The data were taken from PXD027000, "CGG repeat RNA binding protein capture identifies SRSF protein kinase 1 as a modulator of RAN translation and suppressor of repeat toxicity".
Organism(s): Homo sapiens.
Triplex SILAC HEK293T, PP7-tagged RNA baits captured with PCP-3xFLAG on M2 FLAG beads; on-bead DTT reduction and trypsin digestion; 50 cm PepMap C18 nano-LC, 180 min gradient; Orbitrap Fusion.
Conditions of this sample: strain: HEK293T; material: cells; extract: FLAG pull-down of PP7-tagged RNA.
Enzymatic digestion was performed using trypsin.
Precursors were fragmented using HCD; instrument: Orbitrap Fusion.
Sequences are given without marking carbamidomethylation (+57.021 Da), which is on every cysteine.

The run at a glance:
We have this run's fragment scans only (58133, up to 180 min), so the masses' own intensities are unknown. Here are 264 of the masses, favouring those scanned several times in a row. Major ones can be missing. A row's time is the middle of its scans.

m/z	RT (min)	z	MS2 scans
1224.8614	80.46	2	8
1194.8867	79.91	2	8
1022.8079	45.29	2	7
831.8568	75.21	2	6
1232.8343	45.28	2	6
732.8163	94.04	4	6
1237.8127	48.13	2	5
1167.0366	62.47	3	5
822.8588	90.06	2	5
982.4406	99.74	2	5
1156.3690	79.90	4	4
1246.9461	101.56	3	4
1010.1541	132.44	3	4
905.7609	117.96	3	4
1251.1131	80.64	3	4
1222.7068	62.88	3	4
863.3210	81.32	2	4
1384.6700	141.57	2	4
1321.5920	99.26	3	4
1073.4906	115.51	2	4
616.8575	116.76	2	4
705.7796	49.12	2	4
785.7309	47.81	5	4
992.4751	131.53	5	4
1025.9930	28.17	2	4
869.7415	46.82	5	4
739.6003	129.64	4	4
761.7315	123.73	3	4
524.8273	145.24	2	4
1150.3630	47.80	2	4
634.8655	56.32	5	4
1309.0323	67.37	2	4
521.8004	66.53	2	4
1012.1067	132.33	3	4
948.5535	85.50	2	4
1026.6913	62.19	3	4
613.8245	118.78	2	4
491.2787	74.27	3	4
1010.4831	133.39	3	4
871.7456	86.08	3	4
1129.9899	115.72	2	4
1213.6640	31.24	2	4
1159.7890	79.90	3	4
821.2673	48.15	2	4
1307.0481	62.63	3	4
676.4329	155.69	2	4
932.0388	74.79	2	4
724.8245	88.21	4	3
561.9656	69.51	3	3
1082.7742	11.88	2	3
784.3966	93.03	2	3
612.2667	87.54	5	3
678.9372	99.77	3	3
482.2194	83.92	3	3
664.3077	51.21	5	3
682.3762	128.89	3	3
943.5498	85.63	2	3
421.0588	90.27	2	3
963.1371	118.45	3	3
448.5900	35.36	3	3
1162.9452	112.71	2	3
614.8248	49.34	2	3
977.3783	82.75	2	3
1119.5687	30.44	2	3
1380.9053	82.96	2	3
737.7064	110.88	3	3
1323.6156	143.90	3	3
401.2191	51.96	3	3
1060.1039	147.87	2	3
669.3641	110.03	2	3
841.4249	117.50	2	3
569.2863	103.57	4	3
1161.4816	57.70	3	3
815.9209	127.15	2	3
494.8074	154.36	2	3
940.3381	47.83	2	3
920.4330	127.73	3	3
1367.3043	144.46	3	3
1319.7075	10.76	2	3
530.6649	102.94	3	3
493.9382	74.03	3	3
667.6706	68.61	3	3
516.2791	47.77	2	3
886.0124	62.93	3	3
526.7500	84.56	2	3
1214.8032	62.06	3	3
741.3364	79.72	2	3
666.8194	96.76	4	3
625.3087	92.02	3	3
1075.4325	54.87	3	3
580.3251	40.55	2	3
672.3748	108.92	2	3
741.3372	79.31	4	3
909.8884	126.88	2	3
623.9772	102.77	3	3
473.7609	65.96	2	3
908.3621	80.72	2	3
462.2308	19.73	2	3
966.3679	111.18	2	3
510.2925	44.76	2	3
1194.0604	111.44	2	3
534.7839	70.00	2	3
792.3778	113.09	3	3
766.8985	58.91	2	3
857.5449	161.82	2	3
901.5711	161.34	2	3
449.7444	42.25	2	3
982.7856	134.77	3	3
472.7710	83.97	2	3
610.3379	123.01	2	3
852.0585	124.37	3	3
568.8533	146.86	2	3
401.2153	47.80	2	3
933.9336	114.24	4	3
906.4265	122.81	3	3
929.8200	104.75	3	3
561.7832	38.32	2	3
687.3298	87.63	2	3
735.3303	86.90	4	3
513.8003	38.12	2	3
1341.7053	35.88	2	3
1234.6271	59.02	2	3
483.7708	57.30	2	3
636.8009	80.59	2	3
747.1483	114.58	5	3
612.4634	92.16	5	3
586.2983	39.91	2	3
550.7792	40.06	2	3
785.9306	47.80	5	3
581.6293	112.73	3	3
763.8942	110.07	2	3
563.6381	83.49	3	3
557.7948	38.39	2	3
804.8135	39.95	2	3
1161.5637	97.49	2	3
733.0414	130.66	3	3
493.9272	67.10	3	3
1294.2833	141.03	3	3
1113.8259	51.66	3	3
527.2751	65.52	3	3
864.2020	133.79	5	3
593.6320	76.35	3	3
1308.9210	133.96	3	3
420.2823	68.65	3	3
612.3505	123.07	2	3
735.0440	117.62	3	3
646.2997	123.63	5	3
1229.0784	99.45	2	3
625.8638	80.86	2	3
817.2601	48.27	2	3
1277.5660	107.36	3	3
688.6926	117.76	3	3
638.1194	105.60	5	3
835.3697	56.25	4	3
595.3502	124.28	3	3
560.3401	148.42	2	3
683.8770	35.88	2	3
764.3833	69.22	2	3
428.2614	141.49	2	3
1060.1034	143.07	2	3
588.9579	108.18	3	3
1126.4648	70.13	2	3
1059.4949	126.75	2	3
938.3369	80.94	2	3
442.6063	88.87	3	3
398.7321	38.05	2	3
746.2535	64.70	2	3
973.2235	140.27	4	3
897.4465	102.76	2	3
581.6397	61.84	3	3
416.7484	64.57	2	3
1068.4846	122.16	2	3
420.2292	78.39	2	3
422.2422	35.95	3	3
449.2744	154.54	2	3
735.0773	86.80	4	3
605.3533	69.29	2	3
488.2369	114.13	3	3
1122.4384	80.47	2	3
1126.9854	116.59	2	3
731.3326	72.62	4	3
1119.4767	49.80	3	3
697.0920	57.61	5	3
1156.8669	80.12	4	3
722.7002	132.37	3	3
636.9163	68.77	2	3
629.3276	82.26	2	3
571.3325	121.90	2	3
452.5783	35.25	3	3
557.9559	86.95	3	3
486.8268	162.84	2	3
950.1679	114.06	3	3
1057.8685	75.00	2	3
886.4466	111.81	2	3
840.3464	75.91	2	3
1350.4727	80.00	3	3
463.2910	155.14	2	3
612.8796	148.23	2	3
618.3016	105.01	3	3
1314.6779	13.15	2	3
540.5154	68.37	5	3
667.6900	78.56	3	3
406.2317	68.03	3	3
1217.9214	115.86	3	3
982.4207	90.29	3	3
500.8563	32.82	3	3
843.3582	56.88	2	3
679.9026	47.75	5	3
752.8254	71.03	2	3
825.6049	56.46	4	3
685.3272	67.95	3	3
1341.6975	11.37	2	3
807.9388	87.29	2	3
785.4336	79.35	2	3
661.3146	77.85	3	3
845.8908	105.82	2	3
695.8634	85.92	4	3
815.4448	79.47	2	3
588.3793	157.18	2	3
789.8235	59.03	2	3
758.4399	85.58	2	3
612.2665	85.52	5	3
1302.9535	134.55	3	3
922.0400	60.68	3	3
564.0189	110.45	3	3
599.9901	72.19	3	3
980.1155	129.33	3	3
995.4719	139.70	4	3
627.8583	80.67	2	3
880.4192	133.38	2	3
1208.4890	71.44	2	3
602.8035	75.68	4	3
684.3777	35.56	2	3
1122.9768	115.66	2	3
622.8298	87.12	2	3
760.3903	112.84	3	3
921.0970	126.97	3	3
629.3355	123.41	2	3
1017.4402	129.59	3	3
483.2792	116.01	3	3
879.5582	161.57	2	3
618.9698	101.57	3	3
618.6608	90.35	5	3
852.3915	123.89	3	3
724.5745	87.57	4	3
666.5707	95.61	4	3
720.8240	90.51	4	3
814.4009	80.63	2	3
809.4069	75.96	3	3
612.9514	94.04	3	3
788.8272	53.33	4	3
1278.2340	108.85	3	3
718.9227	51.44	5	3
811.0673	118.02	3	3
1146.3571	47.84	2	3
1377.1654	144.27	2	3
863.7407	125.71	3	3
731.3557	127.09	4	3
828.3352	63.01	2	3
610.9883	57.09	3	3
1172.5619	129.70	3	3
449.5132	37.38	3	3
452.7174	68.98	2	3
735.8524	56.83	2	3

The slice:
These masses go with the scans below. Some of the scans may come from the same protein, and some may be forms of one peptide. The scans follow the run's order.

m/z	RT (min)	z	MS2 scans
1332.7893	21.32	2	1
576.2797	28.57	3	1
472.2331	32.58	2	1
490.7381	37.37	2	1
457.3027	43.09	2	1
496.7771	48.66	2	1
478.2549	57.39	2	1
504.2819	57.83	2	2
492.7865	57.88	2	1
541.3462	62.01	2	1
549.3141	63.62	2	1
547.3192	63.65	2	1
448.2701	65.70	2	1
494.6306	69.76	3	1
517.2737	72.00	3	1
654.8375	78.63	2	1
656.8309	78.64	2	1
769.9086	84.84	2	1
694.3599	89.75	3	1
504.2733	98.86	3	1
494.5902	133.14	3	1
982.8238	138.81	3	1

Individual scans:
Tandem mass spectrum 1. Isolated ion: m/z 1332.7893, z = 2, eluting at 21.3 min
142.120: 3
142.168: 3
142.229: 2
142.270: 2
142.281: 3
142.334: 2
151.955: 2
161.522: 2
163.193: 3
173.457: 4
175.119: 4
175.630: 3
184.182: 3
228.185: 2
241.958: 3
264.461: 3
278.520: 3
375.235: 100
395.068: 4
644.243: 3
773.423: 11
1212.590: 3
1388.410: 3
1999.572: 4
Peak identities: -
Call: no peptide assigned

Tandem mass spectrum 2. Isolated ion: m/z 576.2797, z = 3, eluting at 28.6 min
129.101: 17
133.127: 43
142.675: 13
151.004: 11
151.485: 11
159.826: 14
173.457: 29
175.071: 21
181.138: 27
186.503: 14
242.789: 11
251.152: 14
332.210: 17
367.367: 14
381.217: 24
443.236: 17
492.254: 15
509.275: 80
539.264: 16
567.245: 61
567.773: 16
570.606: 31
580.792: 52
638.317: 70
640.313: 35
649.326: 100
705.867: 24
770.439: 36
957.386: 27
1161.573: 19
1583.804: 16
Peak identities: y1 +R(+6.02) 181.14 | y3 +AE 381.22 | y4 +Q 509.28 | y5 +E 638.32 | y6 +K(+4.03) 770.44 | y7^2+ +D 443.24 | y10^2+ +SST 580.79 | y11^2+ +H 649.33 | y12^2+ +L 705.87 | b5 567.25 | b9 957.39 | y4-NH3 492.25 | y11-H2O^2+ 640.31 | a2 175.07 | precursor-NH3^3+ 570.61
Call: DSNLHSSTDK(+4.03)EQAER(+6.02)
Posterior probability: 99%

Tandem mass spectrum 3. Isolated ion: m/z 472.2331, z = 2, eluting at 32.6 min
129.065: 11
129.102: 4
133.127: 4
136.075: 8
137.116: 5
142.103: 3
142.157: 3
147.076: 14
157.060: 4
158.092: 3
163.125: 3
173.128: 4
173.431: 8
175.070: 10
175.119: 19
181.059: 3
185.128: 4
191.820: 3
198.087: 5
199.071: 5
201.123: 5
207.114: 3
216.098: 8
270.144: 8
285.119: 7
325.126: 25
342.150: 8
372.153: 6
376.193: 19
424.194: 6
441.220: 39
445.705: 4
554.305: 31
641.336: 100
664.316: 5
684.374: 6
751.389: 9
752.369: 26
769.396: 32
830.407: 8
Peak identities: y4 554.31 | y5 +S 641.34 | b2 +QS 216.10 | b2-H2O 198.09 | b2-NH3 199.07 | b3-H2O 285.12 | b4-H2O 372.15
Call: QSSSPEFR(+6.02)
Posterior probability: 55%

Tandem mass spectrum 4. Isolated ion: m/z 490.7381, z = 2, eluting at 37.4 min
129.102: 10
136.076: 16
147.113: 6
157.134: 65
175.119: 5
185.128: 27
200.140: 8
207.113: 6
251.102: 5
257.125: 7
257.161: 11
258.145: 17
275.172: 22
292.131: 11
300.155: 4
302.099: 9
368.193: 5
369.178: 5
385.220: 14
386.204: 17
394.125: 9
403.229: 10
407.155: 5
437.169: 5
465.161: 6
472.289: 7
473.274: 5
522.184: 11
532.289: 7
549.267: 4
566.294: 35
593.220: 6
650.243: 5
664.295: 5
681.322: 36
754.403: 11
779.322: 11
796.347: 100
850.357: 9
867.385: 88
Peak identities: y1 +K 147.11 | y2 +Q 275.17 | y3 +Q 403.23 | y4 +Y 566.29 | y5 +D 681.32 | y6 +D 796.35 | y7 +A 867.39 | b2 +LA 185.13 | b3 +D 300.16 | y1-H2O 129.10 | y2-H2O 257.16 | y2-NH3 258.15 | y3-H2O 385.22 | y3-NH3 386.20 | y4-NH3 549.27 | y5-NH3 664.30 | y6-NH3 779.32 | y7-NH3 850.36 | a2 157.13 | int(QQ) 257.13 | int(YQ) 292.13 | int(ADD) 302.10 | int(DDY) 394.13 | int(DYQ) 407.16 | int(ADDY) 465.16 | int(DDYQ) 522.18 | immonium Y 136.08
Call: LADDYQQK
Posterior probability: 99%

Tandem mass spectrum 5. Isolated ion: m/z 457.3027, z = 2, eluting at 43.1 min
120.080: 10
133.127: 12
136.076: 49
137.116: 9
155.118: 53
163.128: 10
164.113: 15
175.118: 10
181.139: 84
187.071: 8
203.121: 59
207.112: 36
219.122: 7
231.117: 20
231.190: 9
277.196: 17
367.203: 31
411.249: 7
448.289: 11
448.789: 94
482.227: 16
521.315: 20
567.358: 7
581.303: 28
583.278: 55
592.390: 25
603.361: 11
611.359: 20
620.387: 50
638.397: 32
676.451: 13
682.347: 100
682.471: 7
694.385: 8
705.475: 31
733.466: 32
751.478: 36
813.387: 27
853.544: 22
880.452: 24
Peak identities: y1 +R(+6.02) 181.14 | y5 567.36 | y6 +A 638.40 | y7 +L 751.48 | b5 521.32 | b6 +V 620.39 | b7 +L 733.47 | y1-H2O 163.13 | y1-NH3 164.11 | y2-NH3 277.20 | b6-NH3 603.36 | a6 592.39 | a7 705.48 | precursor-NH3^2+ 448.79
Call: R(+6.02)LASSVLR(+6.02)
Posterior probability: 99%

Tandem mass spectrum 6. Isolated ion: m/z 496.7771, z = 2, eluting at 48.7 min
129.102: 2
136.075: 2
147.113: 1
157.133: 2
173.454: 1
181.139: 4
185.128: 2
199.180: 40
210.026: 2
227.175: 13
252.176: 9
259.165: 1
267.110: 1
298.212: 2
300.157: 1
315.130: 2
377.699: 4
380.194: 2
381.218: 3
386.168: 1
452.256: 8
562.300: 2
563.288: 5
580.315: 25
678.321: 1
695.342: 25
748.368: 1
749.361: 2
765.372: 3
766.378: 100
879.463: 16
Peak identities: y1 +R(+6.02) 181.14 | y2 +A 252.18 | y3 +E 381.22 | y4 +A 452.26 | y5 +Q 580.32 | y6 +D 695.34 | y7 +A 766.38 | y8 +L 879.46 | b2 +LL 227.18 | b3 +A 298.21 | y5-H2O 562.30 | y5-NH3 563.29 | y6-NH3 678.32 | y7-H2O 748.37 | a2 199.18 | int(LA-CO) 157.13 | int(LA) 185.13 | int(LAD) 300.16 | int(ADQ) 315.13 | int(ADQA) 386.17
Call: LLADQAEAR(+6.02)
Posterior probability: 99%

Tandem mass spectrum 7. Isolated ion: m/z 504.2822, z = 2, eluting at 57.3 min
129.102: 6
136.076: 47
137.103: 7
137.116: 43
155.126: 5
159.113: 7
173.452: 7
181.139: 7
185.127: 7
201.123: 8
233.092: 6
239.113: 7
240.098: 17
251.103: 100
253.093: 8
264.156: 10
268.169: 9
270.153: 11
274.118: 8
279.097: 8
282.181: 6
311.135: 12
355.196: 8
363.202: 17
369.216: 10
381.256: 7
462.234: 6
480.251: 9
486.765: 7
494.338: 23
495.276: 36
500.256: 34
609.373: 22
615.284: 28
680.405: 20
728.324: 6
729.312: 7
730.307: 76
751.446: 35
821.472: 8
Peak identities: y1 +R(+6.02) 181.14 | y2 +S 268.17 | y3 +I 381.26 | y4 +L 494.34 | y5 +D 609.37 | y6 +A 680.41 | y7 +A 751.45 | b2-H2O 239.11 | b2-NH3 240.10 | b3-NH3 311.14 | precursor-H2O^2+ 495.28
Call: QQAADLISR(+6.02)
Posterior probability: 99%

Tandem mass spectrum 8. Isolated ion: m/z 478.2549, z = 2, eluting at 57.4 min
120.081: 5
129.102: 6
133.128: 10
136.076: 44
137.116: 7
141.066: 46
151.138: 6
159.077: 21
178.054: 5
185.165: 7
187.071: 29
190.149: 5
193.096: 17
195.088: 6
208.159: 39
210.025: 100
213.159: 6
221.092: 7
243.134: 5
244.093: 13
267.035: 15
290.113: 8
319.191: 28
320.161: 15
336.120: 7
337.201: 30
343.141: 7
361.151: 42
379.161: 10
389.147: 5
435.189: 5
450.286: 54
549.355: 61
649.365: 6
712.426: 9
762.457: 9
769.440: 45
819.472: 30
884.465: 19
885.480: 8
Peak identities: y1 +K(+4.03) 151.14 | y2 +G 208.16 | y3 +E 337.20 | y4 +L 450.29 | y5 +V 549.36 | y7 +GY 769.44 | y8 +D 884.47 | b2 +AD 187.07 | b3 +G 244.09 | y1-H2O 133.13 | y2-H2O 190.15 | y3-H2O 319.19 | b4-H2O 389.15 | a2 159.08 | int(VL-CO) 185.17 | int(GY-CO) 193.10 | int(VL) 213.16 | int(GY) 221.09 | int(LE) 243.13 | int(GYV) 320.16 | int(DGY) 336.12 | int(DGYV) 435.19 | immonium Y 136.08
Call: ADGYVLEGK(+4.03)
Posterior probability: 99%

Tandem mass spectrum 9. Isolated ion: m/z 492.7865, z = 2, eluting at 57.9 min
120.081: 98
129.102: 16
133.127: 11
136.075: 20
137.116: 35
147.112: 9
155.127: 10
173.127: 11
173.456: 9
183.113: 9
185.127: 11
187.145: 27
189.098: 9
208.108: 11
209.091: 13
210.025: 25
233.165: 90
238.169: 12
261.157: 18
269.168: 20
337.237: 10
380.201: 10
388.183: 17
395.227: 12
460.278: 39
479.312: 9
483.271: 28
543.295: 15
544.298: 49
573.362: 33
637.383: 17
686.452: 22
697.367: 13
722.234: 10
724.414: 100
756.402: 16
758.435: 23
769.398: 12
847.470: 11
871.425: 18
Peak identities: y2 +SK(+4.03) 238.17 | y3 +V 337.24 | y5 +AA 479.31 | y7 +SA 637.38 | y8 +S 724.41 | b2 +FL 261.16 | y1-H2O 133.13 | a2 233.17 | immonium F 120.08
Call: FLSSAAAVSK(+4.03)
Posterior probability: 99%

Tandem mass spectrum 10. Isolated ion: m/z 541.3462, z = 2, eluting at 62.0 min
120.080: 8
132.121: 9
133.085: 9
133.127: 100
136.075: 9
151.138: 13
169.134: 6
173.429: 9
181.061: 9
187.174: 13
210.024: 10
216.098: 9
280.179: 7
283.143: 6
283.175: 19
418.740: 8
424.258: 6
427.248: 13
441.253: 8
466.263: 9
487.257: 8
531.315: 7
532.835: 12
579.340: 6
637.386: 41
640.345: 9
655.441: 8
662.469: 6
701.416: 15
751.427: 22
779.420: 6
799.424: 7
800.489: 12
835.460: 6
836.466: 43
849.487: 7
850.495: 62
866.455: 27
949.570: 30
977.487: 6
Peak identities: y1 +K(+4.03) 151.14 | y2 +E 280.18 | y3 +F 427.25 | y5 +PL 637.39 | y6 +N 751.43 | y7 +V 850.50 | y8 +V 949.57 | b6 655.44 | y1-H2O 133.13 | precursor-NH3^2+ 532.84 | int(PLFE) 487.26 | immonium F 120.08
Call: K(+4.03)VVNPLFEK(+4.03)
Posterior probability: 99%

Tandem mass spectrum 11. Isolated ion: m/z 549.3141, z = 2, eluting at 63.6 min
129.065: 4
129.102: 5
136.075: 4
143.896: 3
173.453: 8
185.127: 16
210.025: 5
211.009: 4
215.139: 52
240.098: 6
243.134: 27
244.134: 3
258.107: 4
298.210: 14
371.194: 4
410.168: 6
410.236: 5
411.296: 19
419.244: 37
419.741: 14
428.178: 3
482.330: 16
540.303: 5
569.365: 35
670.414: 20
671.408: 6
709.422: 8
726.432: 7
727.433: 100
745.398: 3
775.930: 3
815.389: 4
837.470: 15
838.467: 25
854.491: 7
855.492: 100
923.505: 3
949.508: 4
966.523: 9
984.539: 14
Peak identities: y1 +R(+10.01) 185.13 | y2 +I 298.21 | y3 +L 411.30 | y4 +A 482.33 | y5 +S 569.37 | y6 +T 670.41 | y7 +G 727.43 | y8 +Q 855.49 | y9 +E 984.54 | b2 +LE 243.13 | b3 +Q 371.19 | y7-H2O 709.42 | y8-NH3 838.47 | y8-H2O^2+ 419.24 | y8-NH3^2+ 419.74 | y9-H2O 966.52 | a2 215.14 | precursor-H2O^2+ 540.30 | int(EQ-H2O) 240.10 | int(EQ) 258.11
Call: LEQGTSALIR(+10.01)
Posterior probability: 99%

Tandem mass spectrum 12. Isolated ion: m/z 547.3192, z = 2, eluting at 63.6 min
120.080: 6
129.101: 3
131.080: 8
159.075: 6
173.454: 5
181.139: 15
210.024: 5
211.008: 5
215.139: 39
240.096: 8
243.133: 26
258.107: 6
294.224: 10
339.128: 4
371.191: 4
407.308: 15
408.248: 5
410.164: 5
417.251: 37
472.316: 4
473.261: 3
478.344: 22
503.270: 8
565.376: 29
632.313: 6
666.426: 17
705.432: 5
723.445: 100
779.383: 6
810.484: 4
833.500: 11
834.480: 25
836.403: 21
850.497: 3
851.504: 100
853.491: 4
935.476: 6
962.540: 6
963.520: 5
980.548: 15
Compared with scan 11, this peptide measures about 3.99 Da lighter. Recurring here: that scan's b2 and b3. Shifted by that mass: scan 11's y1 to 181.14, y2 to 294.22, y3 to 407.31, y4 to 478.34, y5 to 565.38.
Peak identities: y1 +R(+6.02) 181.14 | y2 +I 294.22 | y3 +L 407.31 | y4 +A 478.34 | y5 +S 565.38 | y6 +T 666.43 | y7 +G 723.45 | y8 +Q 851.50 | y9 +E 980.55 | b2 +LE 243.13 | b3 +Q 371.19 | y7-H2O 705.43 | y8-H2O 833.50 | y8-NH3 834.48 | y8-H2O^2+ 417.25 | y9-H2O 962.54 | y9-NH3 963.52 | a2 215.14 | int(GT-CO) 131.08 | int(GT) 159.08 | int(EQ-H2O) 240.10 | int(EQ) 258.11
Call: LEQGTSALIR(+6.02)
Posterior probability: 99%

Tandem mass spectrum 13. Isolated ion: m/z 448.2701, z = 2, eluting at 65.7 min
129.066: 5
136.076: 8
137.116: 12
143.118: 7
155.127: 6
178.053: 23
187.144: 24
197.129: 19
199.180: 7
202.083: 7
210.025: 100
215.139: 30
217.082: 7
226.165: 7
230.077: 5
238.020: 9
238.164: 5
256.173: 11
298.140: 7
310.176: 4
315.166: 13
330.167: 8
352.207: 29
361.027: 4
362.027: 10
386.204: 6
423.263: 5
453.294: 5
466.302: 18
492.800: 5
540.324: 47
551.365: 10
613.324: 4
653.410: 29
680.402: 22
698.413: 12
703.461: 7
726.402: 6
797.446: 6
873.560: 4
Peak identities: y1 +K(+8.01) 155.13 | y2 +A 226.17 | y4 +NL 453.29 | y5 +S 540.32 | y6 +I 653.41 | y1-H2O 137.12 | a2 215.14 | int(ISN) 315.17 | int(SNLA) 386.20
Call: EIISNLAK(+8.01)
Posterior probability: 99%

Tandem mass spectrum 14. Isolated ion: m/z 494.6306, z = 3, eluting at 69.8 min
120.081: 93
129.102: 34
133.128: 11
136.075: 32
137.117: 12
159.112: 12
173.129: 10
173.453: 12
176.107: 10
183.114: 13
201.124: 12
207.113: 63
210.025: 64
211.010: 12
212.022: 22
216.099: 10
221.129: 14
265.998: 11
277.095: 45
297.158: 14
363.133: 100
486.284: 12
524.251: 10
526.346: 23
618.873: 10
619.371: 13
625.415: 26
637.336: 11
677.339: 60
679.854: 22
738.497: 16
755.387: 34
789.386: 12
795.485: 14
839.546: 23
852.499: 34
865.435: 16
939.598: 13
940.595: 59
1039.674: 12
Peak identities: y4 526.35 | y5 +V 625.42 | y6 +L 738.50 | y7 +T 839.55 | y8 +T 940.60 | y9 +V 1039.67 | y1-H2O 133.13 | y11-H2O^2+ 618.87 | y11-NH3^2+ 619.37
Call: AGVNTVTTLVENK(+4.03)K(+4.03)
Posterior probability: 90%

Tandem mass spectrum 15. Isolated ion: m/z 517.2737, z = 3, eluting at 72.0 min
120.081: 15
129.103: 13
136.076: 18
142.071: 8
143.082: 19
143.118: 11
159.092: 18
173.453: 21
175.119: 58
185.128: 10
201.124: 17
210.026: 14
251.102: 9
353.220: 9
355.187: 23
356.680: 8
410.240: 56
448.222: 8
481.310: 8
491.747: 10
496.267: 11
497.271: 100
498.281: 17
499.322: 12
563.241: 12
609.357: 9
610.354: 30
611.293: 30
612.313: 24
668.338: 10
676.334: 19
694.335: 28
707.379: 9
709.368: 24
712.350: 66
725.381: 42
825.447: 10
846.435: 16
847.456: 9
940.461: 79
Peak identities: y1 +R(+10.01) 185.13 | y3 +PA 353.22 | y4 +G 410.24 | y5 +S 497.27 | y6 +L 610.35 | y7 +D 725.38 | b4 496.27 | b5 +D 611.29 | b6 +T 712.35 | b6^2+ 356.68 | b7 +L 825.45 | b8 +D 940.46 | y7-H2O 707.38 | b6-H2O 694.34 | int(LS) 201.12
Call: LR(+10.01)DTDTLDLSGPAR(+10.01)
Posterior probability: 99%

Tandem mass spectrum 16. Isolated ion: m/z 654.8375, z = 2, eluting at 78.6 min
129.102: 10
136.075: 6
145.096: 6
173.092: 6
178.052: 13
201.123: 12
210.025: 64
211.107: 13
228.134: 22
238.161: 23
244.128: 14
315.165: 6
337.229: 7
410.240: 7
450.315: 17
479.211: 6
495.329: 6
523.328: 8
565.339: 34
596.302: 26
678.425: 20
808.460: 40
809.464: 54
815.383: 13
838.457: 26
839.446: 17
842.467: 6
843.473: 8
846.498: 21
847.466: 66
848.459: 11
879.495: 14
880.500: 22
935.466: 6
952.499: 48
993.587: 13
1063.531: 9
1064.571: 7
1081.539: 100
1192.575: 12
Peak identities: y2 +GR(+6.02) 238.16 | y3 +V 337.23 | y4 +L 450.32 | y5 +D 565.34 | y6 +I 678.43 | y7 +C 838.46 | y8 +N 952.50 | y9 +E 1081.54 | b2 +VQ 228.13 | y8-NH3 935.47 | y9-H2O 1063.53 | y10-NH3 1192.58 | y10-H2O^2+ 596.30 | b2-NH3 211.11
Call: VQENCIDLVGR(+6.02)
Posterior probability: 99%

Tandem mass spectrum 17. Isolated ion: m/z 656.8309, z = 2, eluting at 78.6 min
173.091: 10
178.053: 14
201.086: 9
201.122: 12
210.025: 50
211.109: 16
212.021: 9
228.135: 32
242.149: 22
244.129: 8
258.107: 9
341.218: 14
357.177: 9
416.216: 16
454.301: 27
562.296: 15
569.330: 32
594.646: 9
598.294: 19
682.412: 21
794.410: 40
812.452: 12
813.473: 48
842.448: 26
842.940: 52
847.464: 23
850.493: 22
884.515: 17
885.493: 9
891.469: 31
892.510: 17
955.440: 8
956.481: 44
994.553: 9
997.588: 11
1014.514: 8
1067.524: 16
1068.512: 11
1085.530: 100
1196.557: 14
Against scan 16, this peptide measures about 3.99 Da heavier. The peaks in common include scan 16's b2. Shifted by that mass: that scan's y2 to 242.15, y3 to 341.22, y4 to 454.30, y5 to 569.33, y6 to 682.41.
Peak identities: y2 +GR(+10.01) 242.15 | y3 +V 341.22 | y4 +L 454.30 | y5 +D 569.33 | y6 +I 682.41 | y7 +C 842.45 | y8 +N 956.48 | y9 +E 1085.53 | b2 +VQ 228.14 | b3 +E 357.18 | y9-H2O 1067.52 | y9-NH3 1068.51 | y10-NH3 1196.56 | y10-H2O^2+ 598.29 | b2-NH3 211.11 | int(QE) 258.11
Call: VQENCIDLVGR(+10.01)
Posterior probability: 99%

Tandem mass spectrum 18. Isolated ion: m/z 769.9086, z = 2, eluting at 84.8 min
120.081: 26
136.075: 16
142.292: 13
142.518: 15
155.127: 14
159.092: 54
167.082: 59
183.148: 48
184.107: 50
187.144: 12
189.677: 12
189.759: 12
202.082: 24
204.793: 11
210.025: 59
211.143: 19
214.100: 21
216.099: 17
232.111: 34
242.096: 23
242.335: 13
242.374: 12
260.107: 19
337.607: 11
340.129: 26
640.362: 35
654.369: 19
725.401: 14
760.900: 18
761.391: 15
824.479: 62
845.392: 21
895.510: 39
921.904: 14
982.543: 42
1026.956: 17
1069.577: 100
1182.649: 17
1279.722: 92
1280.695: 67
Peak identities: y1 +K(+8.01) 155.13 | y6 654.37 | y8 +GL 824.48 | y9 +A 895.51 | y10 +S 982.54 | y11 +S 1069.58 | y12 +L 1182.65 | y13 +P 1279.72 | y13^2+ 640.36 | b2 +QM 260.11 | b2-H2O 242.10 | b3-NH3 340.13 | a2 232.11 | precursor-H2O^2+ 760.90 | precursor-NH3^2+ 761.39 | int(PL-CO) 183.15 | int(NS) 202.08 | int(PL) 211.14 | int(SAG) 216.10
Call: QMPLSSAGLQNSVAK(+8.01)
Posterior probability: 99%

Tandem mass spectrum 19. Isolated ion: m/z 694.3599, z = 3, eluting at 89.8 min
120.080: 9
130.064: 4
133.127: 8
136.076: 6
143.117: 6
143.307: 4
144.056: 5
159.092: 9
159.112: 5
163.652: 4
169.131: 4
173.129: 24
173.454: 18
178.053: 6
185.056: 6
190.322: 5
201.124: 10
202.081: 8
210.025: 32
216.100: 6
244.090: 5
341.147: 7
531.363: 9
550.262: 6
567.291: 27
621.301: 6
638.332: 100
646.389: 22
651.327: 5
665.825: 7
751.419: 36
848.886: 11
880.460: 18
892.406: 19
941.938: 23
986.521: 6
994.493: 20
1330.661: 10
Peak identities: y5 567.29 | y6 +A 638.33 | y7 +I 751.42 | y8 +E 880.46 | y9 +N 994.49 | b4 531.36 | b5 +D 646.39 | b8 +PNE 986.52 | b11 +TNE 1330.66 | b11^2+ 665.83 | y5-NH3 550.26 | y6-NH3 621.30 | int(NS) 202.08 | int(TN) 216.10 | int(PNE) 341.15 | immonium W 159.09
Call: K(+4.03)VWLDPNETNEIANANSR(+6.02)
Posterior probability: 90%

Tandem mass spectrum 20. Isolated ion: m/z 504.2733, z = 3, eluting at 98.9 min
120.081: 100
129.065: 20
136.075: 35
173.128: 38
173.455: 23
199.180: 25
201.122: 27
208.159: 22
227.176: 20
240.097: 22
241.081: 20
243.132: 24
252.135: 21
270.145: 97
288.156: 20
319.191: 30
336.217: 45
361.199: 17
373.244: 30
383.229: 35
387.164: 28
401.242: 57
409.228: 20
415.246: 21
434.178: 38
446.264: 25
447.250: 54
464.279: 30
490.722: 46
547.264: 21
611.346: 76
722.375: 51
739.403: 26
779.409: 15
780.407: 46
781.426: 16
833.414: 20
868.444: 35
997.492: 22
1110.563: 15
Peak identities: y2 +GK(+4.03) 208.16 | y3 +Q 336.22 | y4 +Q 464.28 | y5 +F 611.35 | y6 +Q 739.40 | y7 +E 868.44 | y8 +E 997.49 | y9 +L 1110.56 | b2 +IS 201.12 | b3 +S 288.16 | b4 +L 401.24 | y3-NH3 319.19 | y4-H2O 446.26 | y4-NH3 447.25 | y6-NH3 722.38 | b3-H2O 270.15 | b4-H2O 383.23 | a2 173.13 | a4 373.24 | int(LL-CO) 199.18 | int(LL) 227.18 | int(LE) 243.13 | immonium F 120.08
Call: ISSLLEEQFQQGK(+4.03)
Posterior probability: 99%

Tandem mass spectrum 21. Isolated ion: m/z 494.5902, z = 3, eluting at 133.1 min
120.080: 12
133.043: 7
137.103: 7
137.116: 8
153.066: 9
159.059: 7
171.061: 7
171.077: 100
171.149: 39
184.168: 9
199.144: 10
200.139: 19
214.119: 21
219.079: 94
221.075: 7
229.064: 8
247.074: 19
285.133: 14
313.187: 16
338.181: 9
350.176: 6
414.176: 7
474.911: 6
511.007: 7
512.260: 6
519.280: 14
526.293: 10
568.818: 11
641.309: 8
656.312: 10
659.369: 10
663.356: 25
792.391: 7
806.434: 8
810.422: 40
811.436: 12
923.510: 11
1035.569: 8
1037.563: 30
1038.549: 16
Peak identities: y4 526.29 | y5 +H 663.36 | y6 +F 810.42 | y7 +L 923.51 | y8 +N 1037.56 | y8^2+ 519.28 | y9^2+ +V 568.82 | b2 +DM 247.07 | y1-H2O 137.12 | b2-H2O 229.06 | a2 219.08 | int(VV-CO) 171.15 | int(VV) 199.14 | int(VN) 214.12 | int(FH) 285.13 | int(VVN) 313.19 | int(FHE) 414.18 | int(NLFH) 512.26 | immonium F 120.08
Call: DMVVNLFHELEK(+8.01)
Posterior probability: 99%

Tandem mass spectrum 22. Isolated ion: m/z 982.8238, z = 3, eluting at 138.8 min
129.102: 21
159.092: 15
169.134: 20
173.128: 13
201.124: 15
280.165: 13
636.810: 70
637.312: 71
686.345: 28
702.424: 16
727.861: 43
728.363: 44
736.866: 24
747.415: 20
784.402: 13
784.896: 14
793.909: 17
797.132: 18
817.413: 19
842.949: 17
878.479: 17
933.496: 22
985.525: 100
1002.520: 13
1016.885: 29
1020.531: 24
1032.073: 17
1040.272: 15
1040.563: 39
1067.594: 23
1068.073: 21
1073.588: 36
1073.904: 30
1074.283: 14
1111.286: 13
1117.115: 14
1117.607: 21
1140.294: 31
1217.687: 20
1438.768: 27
Peak identities: b2 +VT 201.12 | b8-H2O 817.41 | a2 173.13
Call: VTGVTN(+0.98)YVM(+15.99)QYVTVPLRKCTSDELR
Posterior probability: 25%
Next best: VTGVTNYVM(+15.99)Q(+0.98)YVTVPLRKCTSDELR, probability 5%; KPYECNQCGKAFLHLNYLRIHER, probability 5%

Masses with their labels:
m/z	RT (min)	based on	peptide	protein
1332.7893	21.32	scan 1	unknown	-
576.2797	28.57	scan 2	DSNLHSSTDK(+4.03)EQAER(+6.02)	MAP7D3
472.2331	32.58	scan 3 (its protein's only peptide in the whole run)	QSSSPEFR(+6.02) (uncertain)	TOPORS, if the peptide is right (rests on one peptide)
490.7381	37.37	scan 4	LADDYQQK	MAP7D3
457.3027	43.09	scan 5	R(+6.02)LASSVLR(+6.02)	RPL19
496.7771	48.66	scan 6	LLADQAEAR(+6.02)	RPL19
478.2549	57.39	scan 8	ADGYVLEGK(+4.03)	RPS8
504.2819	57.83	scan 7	QQAADLISR(+6.02)	SF3B1
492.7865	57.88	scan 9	FLSSAAAVSK(+4.03)	CAD
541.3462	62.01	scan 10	K(+4.03)VVNPLFEK(+4.03)	RPL7A
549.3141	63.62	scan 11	LEQGTSALIR(+10.01)	MAP7D3
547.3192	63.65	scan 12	LEQGTSALIR(+6.02)	MAP7D3
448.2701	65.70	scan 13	EIISNLAK(+8.01)	SF3B1
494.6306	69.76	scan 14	AGVNTVTTLVENK(+4.03)K(+4.03)	RPL7A
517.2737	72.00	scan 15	LR(+10.01)DTDTLDLSGPAR(+10.01)	DHX16
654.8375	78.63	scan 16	VQENCIDLVGR(+6.02)	SF3B1
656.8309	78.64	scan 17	VQENCIDLVGR(+10.01)	SF3B1
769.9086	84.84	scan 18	QMPLSSAGLQNSVAK(+8.01)	MAP7D3
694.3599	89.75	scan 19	K(+4.03)VWLDPNETNEIANANSR(+6.02)	RPL19
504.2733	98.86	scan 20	ISSLLEEQFQQGK(+4.03)	RPS8
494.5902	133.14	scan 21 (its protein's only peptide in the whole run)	DMVVNLFHELEK(+8.01)	TFIP11 (rests on one peptide)
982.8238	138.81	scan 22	VTGVTN(+0.98)YVM(+15.99)QYVTVPLRKCTSDELR (only a guess)	MAP7D3, if the peptide is right

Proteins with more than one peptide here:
- Scans 2, 4, 11, 12 and 18: 4 peptides of MAP7 domain-containing protein 3 (MAP7D3, Q8IWC1). These scans cover residues 155-162, 189-213 and 228-242 of its 876 residues. Scan 22 may belong here too.
- Scans 5, 6 and 19: 3 peptides of Large ribosomal subunit protein eL19 (RPL19, P84098). These scans cover residues 9-16, 21-38 and 154-162 of its 196 residues.
- Scans 7, 13, 16 and 17: 3 peptides of Splicing factor 3B subunit 1 (SF3B1, O75533). These scans cover residues 595-602, 949-957 and 1031-1041 of its 1304 residues.
- Scans 8 and 20: 2 peptides of Small ribosomal subunit protein eS8 (RPS8, P62241). These scans cover residues 158-170 and 185-193 of its 208 residues.
- Scans 10 and 14: 2 peptides of Large ribosomal subunit protein eL8 (RPL7A, P62424). These scans cover residues 26-34 and 138-151 of its 266 residues.